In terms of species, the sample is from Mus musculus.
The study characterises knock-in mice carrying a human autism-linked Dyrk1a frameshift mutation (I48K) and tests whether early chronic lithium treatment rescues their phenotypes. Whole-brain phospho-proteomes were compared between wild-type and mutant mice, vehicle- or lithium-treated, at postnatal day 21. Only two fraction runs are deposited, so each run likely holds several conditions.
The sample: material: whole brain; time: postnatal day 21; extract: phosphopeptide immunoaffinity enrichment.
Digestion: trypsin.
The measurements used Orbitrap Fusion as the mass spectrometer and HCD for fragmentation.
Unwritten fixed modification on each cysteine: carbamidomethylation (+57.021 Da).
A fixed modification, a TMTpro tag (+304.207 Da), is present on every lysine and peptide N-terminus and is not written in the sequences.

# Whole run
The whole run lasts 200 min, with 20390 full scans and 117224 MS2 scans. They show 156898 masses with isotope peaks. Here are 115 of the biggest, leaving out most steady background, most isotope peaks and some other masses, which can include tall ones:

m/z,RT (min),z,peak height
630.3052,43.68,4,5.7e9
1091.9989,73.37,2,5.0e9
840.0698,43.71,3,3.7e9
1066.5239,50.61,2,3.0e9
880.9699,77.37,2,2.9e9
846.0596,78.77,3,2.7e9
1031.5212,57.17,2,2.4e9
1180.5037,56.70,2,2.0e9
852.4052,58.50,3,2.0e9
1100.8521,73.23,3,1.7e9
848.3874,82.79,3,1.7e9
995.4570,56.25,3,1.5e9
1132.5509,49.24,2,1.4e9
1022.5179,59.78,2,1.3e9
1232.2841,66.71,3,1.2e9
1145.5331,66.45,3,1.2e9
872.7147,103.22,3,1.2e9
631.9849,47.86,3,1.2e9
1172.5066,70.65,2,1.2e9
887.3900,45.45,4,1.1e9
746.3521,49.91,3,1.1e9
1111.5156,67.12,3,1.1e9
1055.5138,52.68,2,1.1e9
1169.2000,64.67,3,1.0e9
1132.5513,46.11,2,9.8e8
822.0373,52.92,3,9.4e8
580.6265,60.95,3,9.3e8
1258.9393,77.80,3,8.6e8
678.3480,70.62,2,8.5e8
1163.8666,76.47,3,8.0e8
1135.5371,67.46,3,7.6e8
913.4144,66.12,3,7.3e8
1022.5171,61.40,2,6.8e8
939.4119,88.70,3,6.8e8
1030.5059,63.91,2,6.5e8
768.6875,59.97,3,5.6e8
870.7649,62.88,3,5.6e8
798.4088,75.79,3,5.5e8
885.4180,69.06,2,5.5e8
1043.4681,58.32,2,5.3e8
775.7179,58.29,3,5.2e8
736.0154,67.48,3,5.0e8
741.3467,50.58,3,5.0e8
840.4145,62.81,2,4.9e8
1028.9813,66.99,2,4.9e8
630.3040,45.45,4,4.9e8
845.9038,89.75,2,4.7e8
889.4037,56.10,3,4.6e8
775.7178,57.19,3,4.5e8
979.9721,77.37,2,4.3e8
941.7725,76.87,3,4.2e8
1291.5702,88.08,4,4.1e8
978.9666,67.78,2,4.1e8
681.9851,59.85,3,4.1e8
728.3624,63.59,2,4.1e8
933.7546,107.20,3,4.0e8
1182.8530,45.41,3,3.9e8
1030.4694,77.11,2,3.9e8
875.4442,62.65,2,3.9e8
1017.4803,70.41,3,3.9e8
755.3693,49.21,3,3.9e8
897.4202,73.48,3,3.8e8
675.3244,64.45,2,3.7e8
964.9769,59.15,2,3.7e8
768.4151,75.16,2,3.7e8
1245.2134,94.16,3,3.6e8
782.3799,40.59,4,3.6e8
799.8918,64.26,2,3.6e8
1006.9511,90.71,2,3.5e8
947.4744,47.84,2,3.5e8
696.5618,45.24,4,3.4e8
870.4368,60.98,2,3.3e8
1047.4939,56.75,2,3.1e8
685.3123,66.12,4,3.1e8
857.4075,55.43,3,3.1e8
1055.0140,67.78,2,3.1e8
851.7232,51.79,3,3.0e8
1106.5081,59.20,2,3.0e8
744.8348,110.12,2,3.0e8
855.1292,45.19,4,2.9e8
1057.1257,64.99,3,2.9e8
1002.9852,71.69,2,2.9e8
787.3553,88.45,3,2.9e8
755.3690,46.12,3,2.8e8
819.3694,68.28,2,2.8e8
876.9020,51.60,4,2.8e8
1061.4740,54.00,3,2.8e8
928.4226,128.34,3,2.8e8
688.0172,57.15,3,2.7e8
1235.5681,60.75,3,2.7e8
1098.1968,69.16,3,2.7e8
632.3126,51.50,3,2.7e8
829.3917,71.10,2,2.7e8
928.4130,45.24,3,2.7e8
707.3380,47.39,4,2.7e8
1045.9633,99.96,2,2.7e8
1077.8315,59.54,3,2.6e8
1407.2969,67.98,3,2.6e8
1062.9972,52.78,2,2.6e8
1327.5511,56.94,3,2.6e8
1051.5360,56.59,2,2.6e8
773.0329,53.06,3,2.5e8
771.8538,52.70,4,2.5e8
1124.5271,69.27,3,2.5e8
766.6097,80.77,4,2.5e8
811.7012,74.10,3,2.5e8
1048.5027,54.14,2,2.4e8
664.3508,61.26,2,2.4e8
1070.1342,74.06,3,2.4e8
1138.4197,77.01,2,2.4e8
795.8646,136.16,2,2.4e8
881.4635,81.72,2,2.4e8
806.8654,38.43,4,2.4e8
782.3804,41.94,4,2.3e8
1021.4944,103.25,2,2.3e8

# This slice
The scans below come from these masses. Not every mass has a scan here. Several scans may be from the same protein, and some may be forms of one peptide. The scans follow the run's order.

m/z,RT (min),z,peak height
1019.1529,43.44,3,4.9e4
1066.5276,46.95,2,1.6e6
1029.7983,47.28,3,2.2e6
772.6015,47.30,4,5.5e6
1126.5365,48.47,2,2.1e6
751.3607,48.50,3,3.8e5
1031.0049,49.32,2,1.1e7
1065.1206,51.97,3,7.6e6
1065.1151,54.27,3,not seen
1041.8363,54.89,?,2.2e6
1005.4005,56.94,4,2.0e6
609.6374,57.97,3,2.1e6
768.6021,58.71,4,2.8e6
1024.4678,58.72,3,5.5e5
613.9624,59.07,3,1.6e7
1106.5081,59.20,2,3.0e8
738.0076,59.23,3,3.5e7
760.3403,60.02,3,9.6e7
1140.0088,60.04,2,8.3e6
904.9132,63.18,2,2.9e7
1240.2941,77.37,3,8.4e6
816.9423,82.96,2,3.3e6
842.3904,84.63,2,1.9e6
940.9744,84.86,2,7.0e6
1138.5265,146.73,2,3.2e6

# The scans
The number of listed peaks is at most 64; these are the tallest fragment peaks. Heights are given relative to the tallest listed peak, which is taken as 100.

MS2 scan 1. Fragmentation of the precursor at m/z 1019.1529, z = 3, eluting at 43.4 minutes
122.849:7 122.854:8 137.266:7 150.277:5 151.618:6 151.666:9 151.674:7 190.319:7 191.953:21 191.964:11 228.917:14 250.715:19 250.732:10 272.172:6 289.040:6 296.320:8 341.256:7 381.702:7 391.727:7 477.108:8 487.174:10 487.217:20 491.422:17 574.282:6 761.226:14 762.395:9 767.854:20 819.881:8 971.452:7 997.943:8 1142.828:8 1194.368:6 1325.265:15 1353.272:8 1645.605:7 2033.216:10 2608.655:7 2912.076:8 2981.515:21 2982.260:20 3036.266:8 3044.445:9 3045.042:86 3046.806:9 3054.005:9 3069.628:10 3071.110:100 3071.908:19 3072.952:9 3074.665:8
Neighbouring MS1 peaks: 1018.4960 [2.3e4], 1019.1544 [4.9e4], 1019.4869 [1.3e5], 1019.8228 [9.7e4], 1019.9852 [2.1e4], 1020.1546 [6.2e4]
Rank 1: DEAAAAAGGEGAAAPGEQAGGAGAEGAAGGEPR [tentative, 60%]
Peaks accounted for:
y2: 272.172
y11: 971.452
y19++: 819.881
b5: 762.395

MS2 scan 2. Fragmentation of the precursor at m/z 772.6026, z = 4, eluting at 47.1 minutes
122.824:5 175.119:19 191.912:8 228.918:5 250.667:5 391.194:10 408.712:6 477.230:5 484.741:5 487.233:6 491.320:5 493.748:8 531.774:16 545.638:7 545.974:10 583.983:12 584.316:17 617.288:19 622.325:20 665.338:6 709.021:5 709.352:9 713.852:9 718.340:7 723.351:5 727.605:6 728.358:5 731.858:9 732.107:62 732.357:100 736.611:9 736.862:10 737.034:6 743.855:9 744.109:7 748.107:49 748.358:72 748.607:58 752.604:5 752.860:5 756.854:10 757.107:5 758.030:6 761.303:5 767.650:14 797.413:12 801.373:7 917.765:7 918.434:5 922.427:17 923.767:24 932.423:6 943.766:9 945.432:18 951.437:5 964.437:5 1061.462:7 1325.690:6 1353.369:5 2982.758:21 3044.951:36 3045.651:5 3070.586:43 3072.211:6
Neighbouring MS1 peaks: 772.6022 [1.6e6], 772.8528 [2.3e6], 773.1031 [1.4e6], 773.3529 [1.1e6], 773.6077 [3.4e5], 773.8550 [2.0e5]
Rank 1: ELDREDKAS[Phospho]DDEMM[Oxidation]TPESER [tentative, 50%] / ELDREDKAS[Phospho]DDEM[Oxidation]MTPESER [speculative, 35%]
These differ only in where the modification sits.
Peaks accounted for under the best match:
y1: 175.119
y3: 391.194
y5: 617.288
y6: 718.340
b6++: 531.774
y7-CH4SO: 801.373
y9-CH4SO: 1061.462
y14-H3PO4++: 964.437
prec-H3PO4++++: 748.107
prec-H3PO4++++ isotope: 748.358
prec-H3PO4++++ 2nd isotope: 748.607

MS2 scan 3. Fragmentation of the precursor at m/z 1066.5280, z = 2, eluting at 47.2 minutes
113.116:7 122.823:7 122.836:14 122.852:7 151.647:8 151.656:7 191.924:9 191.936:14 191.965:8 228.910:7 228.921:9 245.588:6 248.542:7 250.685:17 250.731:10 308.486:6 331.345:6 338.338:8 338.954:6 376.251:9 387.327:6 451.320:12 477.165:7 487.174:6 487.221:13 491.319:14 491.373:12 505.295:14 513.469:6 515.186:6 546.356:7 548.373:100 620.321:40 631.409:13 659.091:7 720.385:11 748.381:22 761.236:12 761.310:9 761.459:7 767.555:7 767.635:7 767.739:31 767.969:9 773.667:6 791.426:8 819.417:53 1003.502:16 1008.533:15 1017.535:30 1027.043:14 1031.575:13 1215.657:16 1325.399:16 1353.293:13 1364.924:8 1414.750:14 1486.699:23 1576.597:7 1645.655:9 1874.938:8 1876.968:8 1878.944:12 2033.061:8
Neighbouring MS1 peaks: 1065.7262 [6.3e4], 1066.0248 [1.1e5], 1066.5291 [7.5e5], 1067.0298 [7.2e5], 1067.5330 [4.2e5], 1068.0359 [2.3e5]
Rank 1: AEDGAAPSPSSET[Phospho]PK [good, 95%]
Peaks accounted for:
y1: 451.320
y2: 548.373
b1: 376.251
b2: 505.295
b3: 620.321
b5: 748.381
b6: 819.417
b8: 1003.502
y3-H3PO4: 631.409
y7-H3PO4: 1031.575
y9-H3PO4: 1215.657
y12-H3PO4: 1414.750
b13-H3PO4: 1486.699
a5: 720.385
a6: 791.426
prec-H3PO4++: 1017.535

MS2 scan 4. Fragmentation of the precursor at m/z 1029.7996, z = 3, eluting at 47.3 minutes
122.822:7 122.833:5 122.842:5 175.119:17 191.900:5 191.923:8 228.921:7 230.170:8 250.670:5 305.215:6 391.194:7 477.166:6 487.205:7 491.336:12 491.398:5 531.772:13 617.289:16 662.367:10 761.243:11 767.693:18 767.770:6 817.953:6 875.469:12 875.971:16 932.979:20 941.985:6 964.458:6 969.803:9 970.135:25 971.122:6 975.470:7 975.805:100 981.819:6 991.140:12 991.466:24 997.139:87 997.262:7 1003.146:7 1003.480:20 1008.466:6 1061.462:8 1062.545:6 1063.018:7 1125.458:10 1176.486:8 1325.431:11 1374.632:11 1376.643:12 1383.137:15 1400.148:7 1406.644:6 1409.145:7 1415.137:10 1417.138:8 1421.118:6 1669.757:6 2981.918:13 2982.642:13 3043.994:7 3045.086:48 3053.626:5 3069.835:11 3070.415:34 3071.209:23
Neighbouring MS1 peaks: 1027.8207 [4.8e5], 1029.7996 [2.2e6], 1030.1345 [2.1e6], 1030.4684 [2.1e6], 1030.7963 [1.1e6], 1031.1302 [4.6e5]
Rank 1: ELDREDKAS[Phospho]DDEMM[Oxidation]TPESER [fair, 80%] / ELDREDKAS[Phospho]DDEM[Oxidation]MTPESER [speculative, 10%]
These differ only in where the modification sits.
Peaks accounted for under the best match:
y1: 175.119
y3: 391.194
y5: 617.289
y9: 1125.458
b3: 662.367
b6: 1062.545
b6++: 531.772
y9-CH4SO: 1061.462
y10-CH4SO: 1176.486
b9-H3PO4++: 817.953
b10-H3PO4++: 875.469
b11-H3PO4++: 932.979
b13-H3PO4++: 1063.018
prec-H3PO4+++: 997.139
prec-CH4SO+++: 1008.466
whole tag: 305.215
b10-H3PO4++ isotope: 875.971

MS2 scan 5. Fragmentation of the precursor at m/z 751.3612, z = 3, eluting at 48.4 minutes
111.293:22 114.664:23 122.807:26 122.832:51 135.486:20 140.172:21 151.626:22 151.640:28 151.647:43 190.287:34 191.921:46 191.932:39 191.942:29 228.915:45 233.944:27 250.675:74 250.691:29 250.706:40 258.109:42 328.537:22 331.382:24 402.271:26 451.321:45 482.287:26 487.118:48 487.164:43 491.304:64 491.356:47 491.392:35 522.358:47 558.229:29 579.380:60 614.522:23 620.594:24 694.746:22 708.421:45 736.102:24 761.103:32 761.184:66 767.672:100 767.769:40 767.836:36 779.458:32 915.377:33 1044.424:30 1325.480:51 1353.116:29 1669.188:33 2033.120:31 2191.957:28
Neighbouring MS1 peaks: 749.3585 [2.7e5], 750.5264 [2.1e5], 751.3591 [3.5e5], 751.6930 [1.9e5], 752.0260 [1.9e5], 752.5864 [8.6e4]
Rank 1: ES[Phospho]GEGAEAEGATAEGAK [good, 90%]
Peaks accounted for:
y1: 451.321
y2: 522.358
y3: 579.380
y4: 708.421
y5: 779.458
b6: 915.377
b7: 1044.424

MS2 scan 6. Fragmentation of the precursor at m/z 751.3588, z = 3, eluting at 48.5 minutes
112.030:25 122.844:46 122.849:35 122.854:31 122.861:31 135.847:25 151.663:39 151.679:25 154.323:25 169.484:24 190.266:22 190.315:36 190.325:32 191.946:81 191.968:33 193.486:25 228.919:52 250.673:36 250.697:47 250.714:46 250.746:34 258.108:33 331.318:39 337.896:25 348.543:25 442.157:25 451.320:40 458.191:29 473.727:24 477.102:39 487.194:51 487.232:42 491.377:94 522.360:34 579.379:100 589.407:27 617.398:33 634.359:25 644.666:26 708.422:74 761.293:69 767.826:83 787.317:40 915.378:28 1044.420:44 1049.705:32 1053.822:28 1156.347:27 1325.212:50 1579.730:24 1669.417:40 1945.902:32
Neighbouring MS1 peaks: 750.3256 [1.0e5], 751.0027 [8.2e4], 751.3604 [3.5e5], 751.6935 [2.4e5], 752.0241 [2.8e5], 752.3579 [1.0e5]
Same precursor as scan 5 and at about the same time. The peaks in common include that scan's b6, b7, y1, y2, y3 and y4.
Rank 1: ES[Phospho]GEGAEAEGATAEGAK [good, 90%]
Peaks accounted for:
y1: 451.320
y2: 522.360
y3: 579.379
y4: 708.422
b4: 787.317
b6: 915.378
b7: 1044.420

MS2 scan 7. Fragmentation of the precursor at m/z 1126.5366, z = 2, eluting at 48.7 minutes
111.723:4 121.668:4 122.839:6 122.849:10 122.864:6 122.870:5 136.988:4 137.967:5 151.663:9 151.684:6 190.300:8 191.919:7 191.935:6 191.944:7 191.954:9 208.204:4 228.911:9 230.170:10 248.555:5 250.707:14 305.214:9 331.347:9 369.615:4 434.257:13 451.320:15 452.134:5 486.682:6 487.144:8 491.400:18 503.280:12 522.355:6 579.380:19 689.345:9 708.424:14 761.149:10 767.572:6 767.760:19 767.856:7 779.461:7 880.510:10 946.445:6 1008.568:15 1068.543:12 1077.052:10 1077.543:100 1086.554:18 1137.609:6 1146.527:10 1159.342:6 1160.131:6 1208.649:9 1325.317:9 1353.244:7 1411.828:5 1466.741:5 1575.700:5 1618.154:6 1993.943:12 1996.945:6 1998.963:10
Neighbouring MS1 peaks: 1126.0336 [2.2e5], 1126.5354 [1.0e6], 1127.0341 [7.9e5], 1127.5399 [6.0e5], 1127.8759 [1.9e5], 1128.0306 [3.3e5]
Same neutral mass as scan 5, in a different charge state and at about the same time. The peaks in common include that scan's y1, y2, y3, y4 and y5.
Rank 1: ES[Phospho]GEGAEAEGATAEGAK [firm, 99%]
Peaks accounted for:
y1: 451.320
y2: 522.355
y3: 579.380
y4: 708.424
y5: 779.461
y6: 880.510
y8: 1008.568
y9: 1137.609
y10: 1208.649
b1: 434.257
b2-H3PO4: 503.280
b4-H3PO4: 689.345
b7-H3PO4: 946.445
b9-H3PO4: 1146.527
prec-H3PO4++: 1077.543
whole tag: 305.214

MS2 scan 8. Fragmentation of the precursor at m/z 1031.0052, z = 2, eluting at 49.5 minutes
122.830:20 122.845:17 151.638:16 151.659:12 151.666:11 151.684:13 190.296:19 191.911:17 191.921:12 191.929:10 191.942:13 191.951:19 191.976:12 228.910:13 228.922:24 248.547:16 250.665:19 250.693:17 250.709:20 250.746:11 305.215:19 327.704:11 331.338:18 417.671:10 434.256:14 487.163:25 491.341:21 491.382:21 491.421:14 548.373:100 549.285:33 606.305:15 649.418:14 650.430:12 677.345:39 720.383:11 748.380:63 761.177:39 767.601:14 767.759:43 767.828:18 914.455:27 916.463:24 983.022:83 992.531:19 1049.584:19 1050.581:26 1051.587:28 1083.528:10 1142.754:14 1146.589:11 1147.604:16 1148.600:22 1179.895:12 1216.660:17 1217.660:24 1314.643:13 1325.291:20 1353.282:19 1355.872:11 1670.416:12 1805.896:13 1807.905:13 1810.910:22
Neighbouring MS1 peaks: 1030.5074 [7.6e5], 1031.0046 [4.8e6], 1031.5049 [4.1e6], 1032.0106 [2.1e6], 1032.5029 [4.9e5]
Relative to scan 3, the neutral mass is about 71.05 Da lighter. Shared peaks include that scan's y2. Moved by the same mass: that scan's b2 to 434.256 (b1 here), b3 to 549.285 (b2 here), b5 to 677.345 (b4 here), b6 to 748.380 (b5 here).
Rank 1: EDGAAPS[Phospho]PSSETPK [firm, 98%]
Peaks accounted for:
y2: 548.373
y3: 649.418
y7: 1049.584
b1: 434.256
b2: 549.285
b3: 606.305
b4: 677.345
b5: 748.380
b7-H3PO4: 914.455
a5: 720.383
whole tag: 305.215

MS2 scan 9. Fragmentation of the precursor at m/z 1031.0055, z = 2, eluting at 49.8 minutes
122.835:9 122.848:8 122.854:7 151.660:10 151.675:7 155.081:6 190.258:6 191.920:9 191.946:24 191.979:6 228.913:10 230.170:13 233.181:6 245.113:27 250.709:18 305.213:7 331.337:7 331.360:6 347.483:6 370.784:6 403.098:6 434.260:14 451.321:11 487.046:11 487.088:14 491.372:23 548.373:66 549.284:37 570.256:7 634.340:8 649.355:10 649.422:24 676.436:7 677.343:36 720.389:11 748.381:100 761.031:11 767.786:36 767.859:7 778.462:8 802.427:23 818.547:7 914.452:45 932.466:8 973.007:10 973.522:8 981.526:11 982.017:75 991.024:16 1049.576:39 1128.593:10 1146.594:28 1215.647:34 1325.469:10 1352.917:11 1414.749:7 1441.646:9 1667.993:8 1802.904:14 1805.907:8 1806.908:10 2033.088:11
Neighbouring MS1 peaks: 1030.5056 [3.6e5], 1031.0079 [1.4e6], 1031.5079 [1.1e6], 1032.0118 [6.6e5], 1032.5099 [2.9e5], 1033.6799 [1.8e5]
The same precursor as scan 8 and at about the same time. Recurring here: scan 8's b1, b2, b4, b5, y2, y3 and y7.
Rank 1: EDGAAPS[Phospho]PSSETPK [good, 90%]
Peaks accounted for:
y1: 451.321
y2: 548.373
y3: 649.422
y4: 778.462
y7: 1049.576
b1: 434.260
b2: 549.284
b4: 677.343
b5: 748.381
y9-H3PO4: 1215.647
y12-H3PO4: 1414.749
b7-H3PO4: 914.452
a5: 720.389
prec-H3PO4++: 982.017
whole tag: 305.213

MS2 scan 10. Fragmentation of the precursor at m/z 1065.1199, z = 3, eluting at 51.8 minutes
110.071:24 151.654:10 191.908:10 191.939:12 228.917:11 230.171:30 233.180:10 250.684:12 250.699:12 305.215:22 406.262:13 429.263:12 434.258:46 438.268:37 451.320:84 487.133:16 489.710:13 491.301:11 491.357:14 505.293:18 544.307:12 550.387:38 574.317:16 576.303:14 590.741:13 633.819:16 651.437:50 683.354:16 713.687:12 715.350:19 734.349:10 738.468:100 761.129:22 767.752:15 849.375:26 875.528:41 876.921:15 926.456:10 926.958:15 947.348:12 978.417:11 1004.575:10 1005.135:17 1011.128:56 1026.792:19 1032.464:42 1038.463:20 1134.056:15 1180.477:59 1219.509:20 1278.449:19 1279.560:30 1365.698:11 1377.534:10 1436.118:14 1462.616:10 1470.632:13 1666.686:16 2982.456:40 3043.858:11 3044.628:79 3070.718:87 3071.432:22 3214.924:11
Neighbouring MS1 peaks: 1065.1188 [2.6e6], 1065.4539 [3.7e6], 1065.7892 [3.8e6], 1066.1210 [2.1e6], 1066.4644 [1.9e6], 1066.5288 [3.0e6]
Rank 1: EAS[Phospho]CDESDVGTNDYDM[Oxidation]EHSTVK [firm, 99%]
Peaks accounted for:
y1: 451.320
y2: 550.387
y3: 651.437
y4: 738.468
y5: 875.528
y5++: 438.268
y6: 1004.575
y7++: 576.303
y8++: 633.819
y9++: 715.350
b1: 434.258
b2: 505.293
b5: 947.348
b8: 1278.449
b9: 1377.534
y5-H2O++: 429.263
y7-CH4SO++: 544.307
y9-CH4SO: 1365.698
y9-CH4SO++: 683.354
b3-H3PO4: 574.317
b4-H3PO4: 734.349
b5-H3PO4: 849.375
b6-H3PO4: 978.417
b8-H3PO4: 1180.477
b13-H3PO4: 1666.686
a1: 406.262
prec-H3PO4+++: 1032.464
imm(H): 110.071
whole tag: 305.215

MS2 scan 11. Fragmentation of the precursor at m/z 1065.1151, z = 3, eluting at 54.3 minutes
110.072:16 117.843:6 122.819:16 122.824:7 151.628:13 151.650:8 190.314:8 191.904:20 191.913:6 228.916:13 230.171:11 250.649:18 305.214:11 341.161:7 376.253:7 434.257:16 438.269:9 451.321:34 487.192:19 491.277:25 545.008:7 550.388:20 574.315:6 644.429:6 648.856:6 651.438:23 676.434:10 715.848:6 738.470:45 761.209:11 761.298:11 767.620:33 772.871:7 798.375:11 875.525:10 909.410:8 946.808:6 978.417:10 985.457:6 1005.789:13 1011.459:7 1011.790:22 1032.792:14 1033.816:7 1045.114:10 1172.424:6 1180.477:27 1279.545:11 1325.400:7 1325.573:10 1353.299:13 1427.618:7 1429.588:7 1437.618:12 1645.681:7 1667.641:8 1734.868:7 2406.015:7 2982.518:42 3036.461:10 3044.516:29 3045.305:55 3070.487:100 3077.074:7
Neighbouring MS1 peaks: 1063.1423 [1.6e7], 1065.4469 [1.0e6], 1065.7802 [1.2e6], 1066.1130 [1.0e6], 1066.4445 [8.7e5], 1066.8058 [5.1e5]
The same precursor as scan 10, but 2 min later. Shared peaks include scan 10's b1, y1, y2, y3, y4, y5 and y5++.
Rank 1: EAS[Phospho]CDESDVGTNDYDM[Oxidation]EHSTVK [good, 95%] / EASCDES[Phospho]DVGTNDYDM[Oxidation]EHSTVK [speculative, 5%]
These differ only in where the modification sits.
Peaks accounted for under the best match:
y1: 451.321
y2: 550.388
y3: 651.438
y4: 738.470
y5: 875.525
y5++: 438.269
y10++: 772.871
b1: 434.257
b3-H3PO4: 574.315
b6-H3PO4: 978.417
b8-H3PO4: 1180.477
b9-H3PO4: 1279.545
b11-H3PO4: 1437.618
imm(H): 110.072
whole tag: 305.214

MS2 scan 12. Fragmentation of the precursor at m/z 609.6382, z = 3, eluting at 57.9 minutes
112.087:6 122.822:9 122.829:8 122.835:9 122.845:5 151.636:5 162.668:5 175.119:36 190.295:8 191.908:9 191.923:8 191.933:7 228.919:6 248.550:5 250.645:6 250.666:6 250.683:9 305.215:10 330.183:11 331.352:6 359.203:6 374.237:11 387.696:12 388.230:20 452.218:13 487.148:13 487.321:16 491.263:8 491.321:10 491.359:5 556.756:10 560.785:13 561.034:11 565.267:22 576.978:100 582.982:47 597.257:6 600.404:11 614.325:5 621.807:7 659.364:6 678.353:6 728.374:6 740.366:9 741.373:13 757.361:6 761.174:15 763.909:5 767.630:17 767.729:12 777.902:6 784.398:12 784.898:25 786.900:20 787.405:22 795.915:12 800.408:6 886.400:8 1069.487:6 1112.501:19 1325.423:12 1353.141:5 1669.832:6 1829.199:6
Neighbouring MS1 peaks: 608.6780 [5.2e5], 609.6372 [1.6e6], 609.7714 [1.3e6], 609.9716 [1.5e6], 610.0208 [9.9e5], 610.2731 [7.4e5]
Rank 1: S[Phospho]LLPEEDRDNVR [firm, 99%]
Peaks accounted for:
y1: 175.119
y3: 388.230
y5: 659.364
y5++: 330.183
y6++: 387.696
y7++: 452.218
y9++: 565.267
y10++: 621.807
y11++: 678.353
y6-NH3: 757.361
y7-NH3: 886.400
y9-NH3: 1112.501
y9-NH3++: 556.756
b2-H3PO4: 487.321
b3-H3PO4: 600.404
b10-H3PO4++: 728.374
b11-H3PO4++: 777.902
prec-H3PO4+++: 576.978
imm(R-NH3): 112.087
whole tag: 305.215

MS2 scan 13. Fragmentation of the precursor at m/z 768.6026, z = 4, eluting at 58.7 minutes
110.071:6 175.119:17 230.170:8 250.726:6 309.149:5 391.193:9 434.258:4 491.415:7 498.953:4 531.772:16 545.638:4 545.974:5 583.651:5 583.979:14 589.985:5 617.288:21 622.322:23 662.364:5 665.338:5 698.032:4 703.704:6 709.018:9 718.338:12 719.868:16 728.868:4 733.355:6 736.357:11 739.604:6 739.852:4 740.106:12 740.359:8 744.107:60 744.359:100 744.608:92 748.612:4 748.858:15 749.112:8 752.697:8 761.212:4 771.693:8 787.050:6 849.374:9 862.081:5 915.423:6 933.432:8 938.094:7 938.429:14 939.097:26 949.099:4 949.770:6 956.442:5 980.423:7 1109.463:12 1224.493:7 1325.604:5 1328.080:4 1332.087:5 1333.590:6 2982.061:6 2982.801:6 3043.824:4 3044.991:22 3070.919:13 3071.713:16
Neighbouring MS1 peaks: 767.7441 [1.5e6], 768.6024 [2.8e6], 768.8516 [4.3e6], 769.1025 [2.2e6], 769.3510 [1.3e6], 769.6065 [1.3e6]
Rank 1: ELDREDKAS[Phospho]DDEMMTPESER [firm, 99%]
Peaks accounted for:
y1: 175.119
y3: 391.193
y5: 617.288
y5++: 309.149
y6: 718.338
y7: 849.374
y8: 980.423
y9: 1109.463
y10: 1224.493
b1: 434.258
b3: 662.364
b6++: 531.772
b7+++: 498.953
y14-H3PO4++: 956.442
b17-H2O++: 1332.087
prec-H3PO4++++: 744.107
prec-H3PO4++++ isotope: 744.359
prec-H3PO4++++ 2nd isotope: 744.608

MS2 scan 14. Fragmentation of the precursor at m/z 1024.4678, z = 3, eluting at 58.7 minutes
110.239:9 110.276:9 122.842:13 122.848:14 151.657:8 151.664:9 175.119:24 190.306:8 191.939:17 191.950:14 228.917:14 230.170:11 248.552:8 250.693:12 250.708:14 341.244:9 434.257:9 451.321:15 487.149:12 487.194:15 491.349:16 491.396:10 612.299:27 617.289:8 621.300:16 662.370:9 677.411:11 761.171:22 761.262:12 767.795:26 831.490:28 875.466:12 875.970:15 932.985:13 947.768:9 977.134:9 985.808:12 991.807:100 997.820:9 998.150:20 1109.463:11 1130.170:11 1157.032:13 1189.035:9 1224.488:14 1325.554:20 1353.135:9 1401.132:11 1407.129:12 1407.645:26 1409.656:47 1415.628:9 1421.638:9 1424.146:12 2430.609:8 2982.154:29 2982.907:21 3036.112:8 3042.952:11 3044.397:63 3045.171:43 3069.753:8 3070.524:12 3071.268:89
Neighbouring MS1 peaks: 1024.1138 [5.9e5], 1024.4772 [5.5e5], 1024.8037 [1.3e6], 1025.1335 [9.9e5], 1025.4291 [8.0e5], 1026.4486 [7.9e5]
The same neutral mass as scan 13, in a different charge state and at about the same time. Recurring here: scan 13's b1, b3, y1, y5, y9 and y10.
Rank 1: ELDREDKAS[Phospho]DDEMMTPESER [good, 90%]
Peaks accounted for:
y1: 175.119
y5: 617.289
y9: 1109.463
y10: 1224.488
b1: 434.257
b3: 662.370
b10-H3PO4++: 875.466
b11-H3PO4++: 932.985
prec-H3PO4+++: 991.807
b10-H3PO4++ isotope: 875.970

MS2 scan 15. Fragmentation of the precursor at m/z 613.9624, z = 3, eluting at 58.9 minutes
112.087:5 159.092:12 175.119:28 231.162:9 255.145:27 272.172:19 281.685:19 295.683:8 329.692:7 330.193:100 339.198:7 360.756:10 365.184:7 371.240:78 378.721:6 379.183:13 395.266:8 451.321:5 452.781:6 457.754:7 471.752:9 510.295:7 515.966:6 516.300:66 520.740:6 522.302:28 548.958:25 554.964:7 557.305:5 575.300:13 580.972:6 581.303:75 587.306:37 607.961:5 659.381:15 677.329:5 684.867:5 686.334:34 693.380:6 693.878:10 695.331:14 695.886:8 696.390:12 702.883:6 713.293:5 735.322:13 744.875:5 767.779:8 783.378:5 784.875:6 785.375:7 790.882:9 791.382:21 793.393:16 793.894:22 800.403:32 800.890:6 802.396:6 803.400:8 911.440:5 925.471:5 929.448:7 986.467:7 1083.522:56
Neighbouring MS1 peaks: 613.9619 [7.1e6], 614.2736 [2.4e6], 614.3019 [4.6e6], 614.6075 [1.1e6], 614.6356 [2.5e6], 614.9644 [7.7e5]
Rank 1: RES[Phospho]PGEWGADVPR [firm, 99%]
Peaks accounted for:
y1: 175.119
y2: 272.172
y3: 371.240
y5: 557.305
y7: 800.403
y8: 929.448
y9: 986.467
y10: 1083.522
b1++: 231.162
b2++: 295.683
b3++: 379.183
b6++: 520.740
b10++: 735.322
y2-NH3: 255.145
y7-NH3: 783.378
b3-H3PO4: 659.381
b3-H3PO4++: 330.193
b4-H3PO4++: 378.721
b6-H3PO4++: 471.752
b10-H3PO4++: 686.334
prec-H3PO4+++: 581.303
prec-H2O+++: 607.961
imm(R-NH3): 112.087
imm(W): 159.092

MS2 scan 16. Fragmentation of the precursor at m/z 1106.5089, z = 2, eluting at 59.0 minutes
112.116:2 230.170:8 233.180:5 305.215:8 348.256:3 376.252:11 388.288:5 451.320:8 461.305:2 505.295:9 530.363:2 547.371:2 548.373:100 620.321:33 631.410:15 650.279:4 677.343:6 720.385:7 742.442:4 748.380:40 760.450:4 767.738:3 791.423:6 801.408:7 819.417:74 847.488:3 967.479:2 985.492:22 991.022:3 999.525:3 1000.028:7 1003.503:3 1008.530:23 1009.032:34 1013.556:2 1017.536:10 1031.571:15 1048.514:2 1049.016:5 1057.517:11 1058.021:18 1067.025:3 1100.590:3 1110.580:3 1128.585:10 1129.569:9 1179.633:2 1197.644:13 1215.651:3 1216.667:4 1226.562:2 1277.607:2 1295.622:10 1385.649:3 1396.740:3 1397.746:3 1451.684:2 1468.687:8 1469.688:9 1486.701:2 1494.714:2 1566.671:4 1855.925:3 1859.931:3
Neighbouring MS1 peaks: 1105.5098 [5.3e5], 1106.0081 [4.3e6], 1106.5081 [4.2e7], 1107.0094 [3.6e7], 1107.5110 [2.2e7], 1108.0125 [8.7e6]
Compared with scan 3, this peptide measures about 79.96 Da heavier. Recurring here: that scan's b1, b2, b3, b5, b6, y1 and y2.
Rank 1: AEDGAAPS[Phospho]PSSET[Phospho]PK [good, 95%]
Peaks accounted for:
y1: 451.320
y2: 548.373
b1: 376.252
b2: 505.295
b3: 620.321
b4: 677.343
b5: 748.380
b6: 819.417
y2-H2O: 530.363
y3-H3PO4: 631.410
y4-H3PO4: 760.450
y5-H3PO4: 847.488
y7-H3PO4: 1031.571
y9-H3PO4: 1295.622
y12-H3PO4: 1494.714
b6-H2O: 801.408
b8-H3PO4: 985.492
b12-H3PO4: 1385.649
b13-H3PO4: 1566.671
a1: 348.256
a5: 720.385
a6: 791.423
prec-H3PO4++: 1057.517
whole tag: 305.215
prec-H3PO4++ isotope: 1058.021

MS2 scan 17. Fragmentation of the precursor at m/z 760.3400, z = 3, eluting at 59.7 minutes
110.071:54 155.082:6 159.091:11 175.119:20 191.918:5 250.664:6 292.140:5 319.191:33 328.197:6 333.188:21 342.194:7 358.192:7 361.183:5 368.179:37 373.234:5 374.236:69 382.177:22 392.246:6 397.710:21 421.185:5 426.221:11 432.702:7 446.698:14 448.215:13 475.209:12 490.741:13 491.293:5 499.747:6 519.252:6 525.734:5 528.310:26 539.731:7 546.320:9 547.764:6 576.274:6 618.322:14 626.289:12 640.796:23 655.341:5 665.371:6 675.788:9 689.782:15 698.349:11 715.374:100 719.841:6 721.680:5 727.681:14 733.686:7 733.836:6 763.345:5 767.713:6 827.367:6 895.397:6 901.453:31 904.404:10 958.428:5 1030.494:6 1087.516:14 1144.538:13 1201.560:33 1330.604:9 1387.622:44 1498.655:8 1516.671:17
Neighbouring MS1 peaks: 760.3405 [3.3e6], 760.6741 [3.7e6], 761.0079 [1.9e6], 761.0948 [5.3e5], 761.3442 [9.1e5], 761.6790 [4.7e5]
Rank 1: S[Phospho]PGHEGEGGGEWPGISGER [firm, 99%]
Peaks accounted for:
y1: 175.119
y3: 361.183
y4: 448.215
y6: 618.322
y7: 715.374
y7++: 358.192
y8: 901.453
y9: 1030.494
y10: 1087.516
y11: 1144.538
y12: 1201.560
y13: 1330.604
y14: 1387.622
y15: 1516.671
y16++: 827.367
y18++: 904.404
b3: 626.289
b4: 763.345
b4++: 382.177
b5++: 446.698
b6++: 475.209
b7++: 539.731
b11++: 689.782
y7-NH3: 698.349
y15-H2O: 1498.655
y18-H2O++: 895.397
b3-H3PO4: 528.310
b4-H3PO4: 665.371
b4-H3PO4++: 333.188
b5-H3PO4++: 397.710
b6-H3PO4++: 426.221
b7-H3PO4++: 490.741
b8-H3PO4++: 519.252
b9-H3PO4++: 547.764
b10-H3PO4++: 576.274
b11-H3PO4++: 640.796
b12-H3PO4++: 733.836
prec-H3PO4+++: 727.681
internal PG: 155.082
internal PGH: 292.140
internal PGHE: 421.185
imm(H): 110.071
imm(W): 159.091

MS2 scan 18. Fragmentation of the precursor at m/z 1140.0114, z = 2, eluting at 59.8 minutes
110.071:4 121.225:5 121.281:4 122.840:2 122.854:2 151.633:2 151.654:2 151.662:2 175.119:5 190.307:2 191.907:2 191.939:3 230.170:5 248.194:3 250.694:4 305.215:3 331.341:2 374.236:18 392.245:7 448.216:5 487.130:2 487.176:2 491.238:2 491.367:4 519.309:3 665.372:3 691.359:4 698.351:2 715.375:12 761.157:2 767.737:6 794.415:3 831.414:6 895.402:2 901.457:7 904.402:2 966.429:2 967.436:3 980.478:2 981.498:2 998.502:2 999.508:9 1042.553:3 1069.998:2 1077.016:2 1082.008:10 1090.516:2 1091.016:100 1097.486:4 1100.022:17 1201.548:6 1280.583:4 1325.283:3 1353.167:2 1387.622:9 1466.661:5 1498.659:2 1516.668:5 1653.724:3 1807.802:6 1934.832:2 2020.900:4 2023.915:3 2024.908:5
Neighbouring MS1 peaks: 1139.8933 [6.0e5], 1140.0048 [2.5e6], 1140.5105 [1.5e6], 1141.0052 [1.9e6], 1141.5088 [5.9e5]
Same neutral mass as scan 17, in a different charge state and at about the same time. Shared peaks include that scan's y1, y4, y7, y8, y12, y14, y15 and y18++.
Rank 1: S[Phospho]PGHEGEGGGEWPGISGER [firm, 99%]
Peaks accounted for:
y1: 175.119
y4: 448.216
y7: 715.375
y8: 901.457
y12: 1201.548
y14: 1387.622
y15: 1516.668
y16: 1653.724
y18: 1807.802
y18++: 904.402
y7-NH3: 698.351
y15-H2O: 1498.659
y18-H2O++: 895.402
b4-H3PO4: 665.372
b5-H3PO4: 794.415
b7-H3PO4: 980.478
b11-H3PO4: 1280.583
b12-H3PO4: 1466.661
prec-H3PO4++: 1091.016
imm(H): 110.071
whole tag: 305.215

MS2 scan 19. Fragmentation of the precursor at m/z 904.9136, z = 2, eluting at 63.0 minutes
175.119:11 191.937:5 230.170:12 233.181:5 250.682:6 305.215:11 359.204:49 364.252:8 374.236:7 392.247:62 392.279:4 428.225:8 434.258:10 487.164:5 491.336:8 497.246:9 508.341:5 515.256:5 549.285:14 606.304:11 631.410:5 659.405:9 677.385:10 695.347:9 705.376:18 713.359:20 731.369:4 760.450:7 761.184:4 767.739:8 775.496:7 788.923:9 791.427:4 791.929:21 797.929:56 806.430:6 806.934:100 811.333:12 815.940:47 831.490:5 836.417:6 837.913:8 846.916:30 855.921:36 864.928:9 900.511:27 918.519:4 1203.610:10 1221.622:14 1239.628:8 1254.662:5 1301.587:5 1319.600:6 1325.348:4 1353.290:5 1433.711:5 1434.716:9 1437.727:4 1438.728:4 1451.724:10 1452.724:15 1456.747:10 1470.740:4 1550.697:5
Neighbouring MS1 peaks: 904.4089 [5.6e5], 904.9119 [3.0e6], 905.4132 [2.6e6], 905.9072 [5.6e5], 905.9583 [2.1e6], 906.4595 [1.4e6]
Rank 1: SPGLTAS[Phospho]PTSS[Phospho]PSR [good, 95%]
Peaks accounted for:
y1: 175.119
y3: 359.204
y7: 811.333
b1: 392.247
b4: 659.405
b5: 760.450
b6: 831.490
y4-H3PO4: 428.225
y5-H3PO4: 515.256
y7-H3PO4: 713.359
y13-H3PO4: 1319.600
b7-H3PO4: 900.511
a1: 364.252
a4: 631.410
prec-H3PO4++: 855.921
whole tag: 305.215

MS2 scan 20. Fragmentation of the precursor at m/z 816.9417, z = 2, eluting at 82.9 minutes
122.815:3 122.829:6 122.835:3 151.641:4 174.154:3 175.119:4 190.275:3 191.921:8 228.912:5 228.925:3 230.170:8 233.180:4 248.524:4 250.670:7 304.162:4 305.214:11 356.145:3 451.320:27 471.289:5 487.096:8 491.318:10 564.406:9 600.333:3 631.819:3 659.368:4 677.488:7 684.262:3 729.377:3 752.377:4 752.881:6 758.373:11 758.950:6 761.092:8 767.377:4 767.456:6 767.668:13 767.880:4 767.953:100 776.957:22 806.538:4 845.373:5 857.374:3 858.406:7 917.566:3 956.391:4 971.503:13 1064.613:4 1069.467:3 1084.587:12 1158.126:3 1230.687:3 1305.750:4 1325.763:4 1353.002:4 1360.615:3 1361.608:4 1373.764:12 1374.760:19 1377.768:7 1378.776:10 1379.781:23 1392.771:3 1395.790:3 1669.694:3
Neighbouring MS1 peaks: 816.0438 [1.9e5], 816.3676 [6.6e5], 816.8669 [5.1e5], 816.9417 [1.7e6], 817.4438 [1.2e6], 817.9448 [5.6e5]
Rank 1: PS[Phospho]EEEIIK [firm, 99%]
Peaks accounted for:
y1: 451.320
y2: 564.406
y3: 677.488
y4: 806.538
y6: 1064.613
b5: 956.391
b6: 1069.467
y5-H2O: 917.566
b2-H3PO4: 471.289
b3-H3PO4: 600.333
b4-H3PO4: 729.377
b5-H3PO4: 858.406
b6-H3PO4: 971.503
b7-H3PO4: 1084.587
prec-H3PO4++: 767.953
whole tag: 305.214

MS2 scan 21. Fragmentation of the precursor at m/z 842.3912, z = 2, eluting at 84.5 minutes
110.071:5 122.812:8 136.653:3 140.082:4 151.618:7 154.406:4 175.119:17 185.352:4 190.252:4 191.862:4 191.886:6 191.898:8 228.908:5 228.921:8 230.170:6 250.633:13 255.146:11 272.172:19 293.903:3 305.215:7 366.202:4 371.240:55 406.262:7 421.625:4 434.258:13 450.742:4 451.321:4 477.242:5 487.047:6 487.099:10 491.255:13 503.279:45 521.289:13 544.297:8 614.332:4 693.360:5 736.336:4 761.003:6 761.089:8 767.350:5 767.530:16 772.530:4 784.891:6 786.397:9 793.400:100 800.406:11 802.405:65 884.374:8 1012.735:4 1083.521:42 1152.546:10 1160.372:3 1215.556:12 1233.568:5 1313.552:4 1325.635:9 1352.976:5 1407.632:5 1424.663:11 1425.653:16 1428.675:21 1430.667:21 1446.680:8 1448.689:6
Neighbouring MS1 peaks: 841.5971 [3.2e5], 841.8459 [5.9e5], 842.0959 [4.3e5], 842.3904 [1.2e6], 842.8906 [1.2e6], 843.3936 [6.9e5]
Compared with scan 15, this peptide measures about 156.10 Da lighter. Shared peaks include scan 15's y1, y2, y3, y7 and y10.
Rank 1: ES[Phospho]PGEWGADVPR [firm, 99%]
Peaks accounted for:
y1: 175.119
y2: 272.172
y3: 371.240
y6: 614.332
y7: 800.406
y10: 1083.521
b1: 434.258
b5: 884.374
y2-NH3: 255.146
y11-H3PO4: 1152.546
b2-H3PO4: 503.279
b5-H3PO4: 786.397
b9-H3PO4: 1215.556
a1: 406.262
prec-H3PO4++: 793.400
whole tag: 305.215

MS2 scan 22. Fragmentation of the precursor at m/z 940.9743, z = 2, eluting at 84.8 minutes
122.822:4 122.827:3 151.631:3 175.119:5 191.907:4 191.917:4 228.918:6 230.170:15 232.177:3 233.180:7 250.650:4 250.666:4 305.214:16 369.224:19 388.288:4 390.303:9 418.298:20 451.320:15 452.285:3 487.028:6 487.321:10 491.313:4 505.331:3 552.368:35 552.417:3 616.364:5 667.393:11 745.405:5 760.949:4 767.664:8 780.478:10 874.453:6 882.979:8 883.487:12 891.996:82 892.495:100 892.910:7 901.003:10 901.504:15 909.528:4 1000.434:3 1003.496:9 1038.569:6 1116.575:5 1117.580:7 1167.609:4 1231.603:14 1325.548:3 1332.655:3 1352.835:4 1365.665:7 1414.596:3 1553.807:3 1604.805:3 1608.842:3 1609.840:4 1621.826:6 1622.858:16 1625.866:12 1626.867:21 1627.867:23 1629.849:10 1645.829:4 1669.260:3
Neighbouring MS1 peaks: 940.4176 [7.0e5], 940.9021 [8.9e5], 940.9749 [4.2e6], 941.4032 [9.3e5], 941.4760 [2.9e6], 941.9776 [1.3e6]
Rank 1: IS[Phospho]EEEELDTK [firm, 99%]
Peaks accounted for:
y1: 451.320
y2: 552.368
y3: 667.393
y4: 780.478
y5: 909.528
y6: 1038.569
y7: 1167.609
b1: 418.298
y5-NH3: 892.495
y9-H3PO4: 1365.665
b2-H3PO4: 487.321
b3-H3PO4: 616.364
b4-H3PO4: 745.405
b5-H3PO4: 874.453
b6-H3PO4: 1003.496
b7-H3PO4: 1116.575
b8-H3PO4: 1231.603
b9-H3PO4: 1332.655
a1: 390.303
whole tag: 305.214
b7-H3PO4 isotope: 1117.580

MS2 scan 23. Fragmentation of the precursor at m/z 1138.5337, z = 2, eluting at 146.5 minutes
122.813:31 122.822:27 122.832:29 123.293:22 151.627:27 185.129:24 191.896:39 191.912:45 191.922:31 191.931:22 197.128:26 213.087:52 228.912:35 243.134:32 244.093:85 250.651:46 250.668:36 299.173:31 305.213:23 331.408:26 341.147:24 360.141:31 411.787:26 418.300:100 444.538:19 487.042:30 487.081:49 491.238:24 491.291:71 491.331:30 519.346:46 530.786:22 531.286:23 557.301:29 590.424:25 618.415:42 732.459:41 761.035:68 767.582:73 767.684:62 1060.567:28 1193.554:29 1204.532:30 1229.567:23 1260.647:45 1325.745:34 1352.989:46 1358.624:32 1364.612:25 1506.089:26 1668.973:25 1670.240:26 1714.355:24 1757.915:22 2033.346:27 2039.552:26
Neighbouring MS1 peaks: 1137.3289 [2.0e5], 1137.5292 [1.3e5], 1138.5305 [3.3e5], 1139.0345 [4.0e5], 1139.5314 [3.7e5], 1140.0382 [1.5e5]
Rank 1: ITVNGDS[Phospho]SAETEELANEI [fair, 75%] / ITVNGDSS[Phospho]AETEELANEI [speculative, 10%]
These differ only in where the modification sits.
Peaks accounted for under the best match:
b1: 418.300
b2: 519.346
b3: 618.415
b4: 732.459
b9: 1229.567
b10: 1358.624
y2-H2O: 243.134
b8-H3PO4: 1060.567
b10-H3PO4: 1260.647
a3: 590.424
internal LAN: 299.173
internal ETE: 360.141
whole tag: 305.213

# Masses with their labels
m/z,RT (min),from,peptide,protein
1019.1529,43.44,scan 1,DEAAAAAGGEGAAAPGEQAGGAGAEGAAGGEPR (uncertain),"Marcks, if the peptide is right"
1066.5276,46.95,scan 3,AEDGAAPSPSSET[Phospho]PK,Marcks
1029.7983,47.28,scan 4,ELDREDKAS[Phospho]DDEMM[Oxidation]TPESER (site uncertain),Zbtb18
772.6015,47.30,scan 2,ELDREDKAS[Phospho]DDEMM[Oxidation]TPESER (site uncertain),Zbtb18
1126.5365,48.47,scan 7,ES[Phospho]GEGAEAEGATAEGAK,Marcks
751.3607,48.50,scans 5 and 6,ES[Phospho]GEGAEAEGATAEGAK,Marcks
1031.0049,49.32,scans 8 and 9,EDGAAPS[Phospho]PSSETPK,Marcks
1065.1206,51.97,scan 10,EAS[Phospho]CDESDVGTNDYDM[Oxidation]EHSTVK,Zbtb18
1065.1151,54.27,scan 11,EAS[Phospho]CDESDVGTNDYDM[Oxidation]EHSTVK (site uncertain),Zbtb18
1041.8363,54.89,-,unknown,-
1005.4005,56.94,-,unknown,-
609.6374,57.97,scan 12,S[Phospho]LLPEEDRDNVR,Fhip1b
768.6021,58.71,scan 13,ELDREDKAS[Phospho]DDEMMTPESER,Zbtb18
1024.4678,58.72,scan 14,ELDREDKAS[Phospho]DDEMMTPESER,Zbtb18
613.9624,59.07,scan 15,RES[Phospho]PGEWGADVPR,Lmtk3
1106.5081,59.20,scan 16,AEDGAAPS[Phospho]PSSET[Phospho]PK,Marcks
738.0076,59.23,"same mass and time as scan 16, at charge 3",AEDGAAPS[Phospho]PSSET[Phospho]PK,Marcks
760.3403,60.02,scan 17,S[Phospho]PGHEGEGGGEWPGISGER,Lmtk3
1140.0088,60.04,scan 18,S[Phospho]PGHEGEGGGEWPGISGER,Lmtk3
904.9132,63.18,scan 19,SPGLTAS[Phospho]PTSS[Phospho]PSR,Fhip1b
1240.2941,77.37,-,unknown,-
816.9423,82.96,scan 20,PS[Phospho]EEEIIK,Pea15
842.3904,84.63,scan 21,ES[Phospho]PGEWGADVPR,Lmtk3
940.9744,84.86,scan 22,IS[Phospho]EEEELDTK,Pea15
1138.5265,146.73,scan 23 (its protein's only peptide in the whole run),ITVNGDS[Phospho]SAETEELANEI (site uncertain),Naa15 (rests on one peptide)

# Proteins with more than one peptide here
- Scans 2, 4, 10, 11, 13 and 14: 2 peptides of Zinc finger and BTB domain-containing protein 18 (Zbtb18, Q9WUK6). These scans cover residues 277-298 and 325-344 of its 522 residues.
- Scans 3, 5, 6, 7, 8, 9 and 16: 3 peptides of Myristoylated alanine-rich C-kinase substrate (Marcks, P26645). These scans cover residues 131-145 and 170-186 of its 309 residues. Scan 1 may belong here too.
- Scans 12 and 19: 2 peptides of FHF complex subunit HOOK-interacting protein 1B (Fhip1b, Q3U2I3). These scans cover residues 523-536 and 596-607 of its 975 residues.
- Scans 15, 17, 18 and 21: 3 peptides of non-specific serine/threonine protein kinase (Lmtk3, A0A3B2WCD2). These scans cover residues 877-908 of its 1446 residues.
- Scans 20 and 22: 2 peptides of Astrocytic phosphoprotein PEA-15 (Pea15, Q62048). These scans cover residues 89-98 and 115-122 of its 130 residues.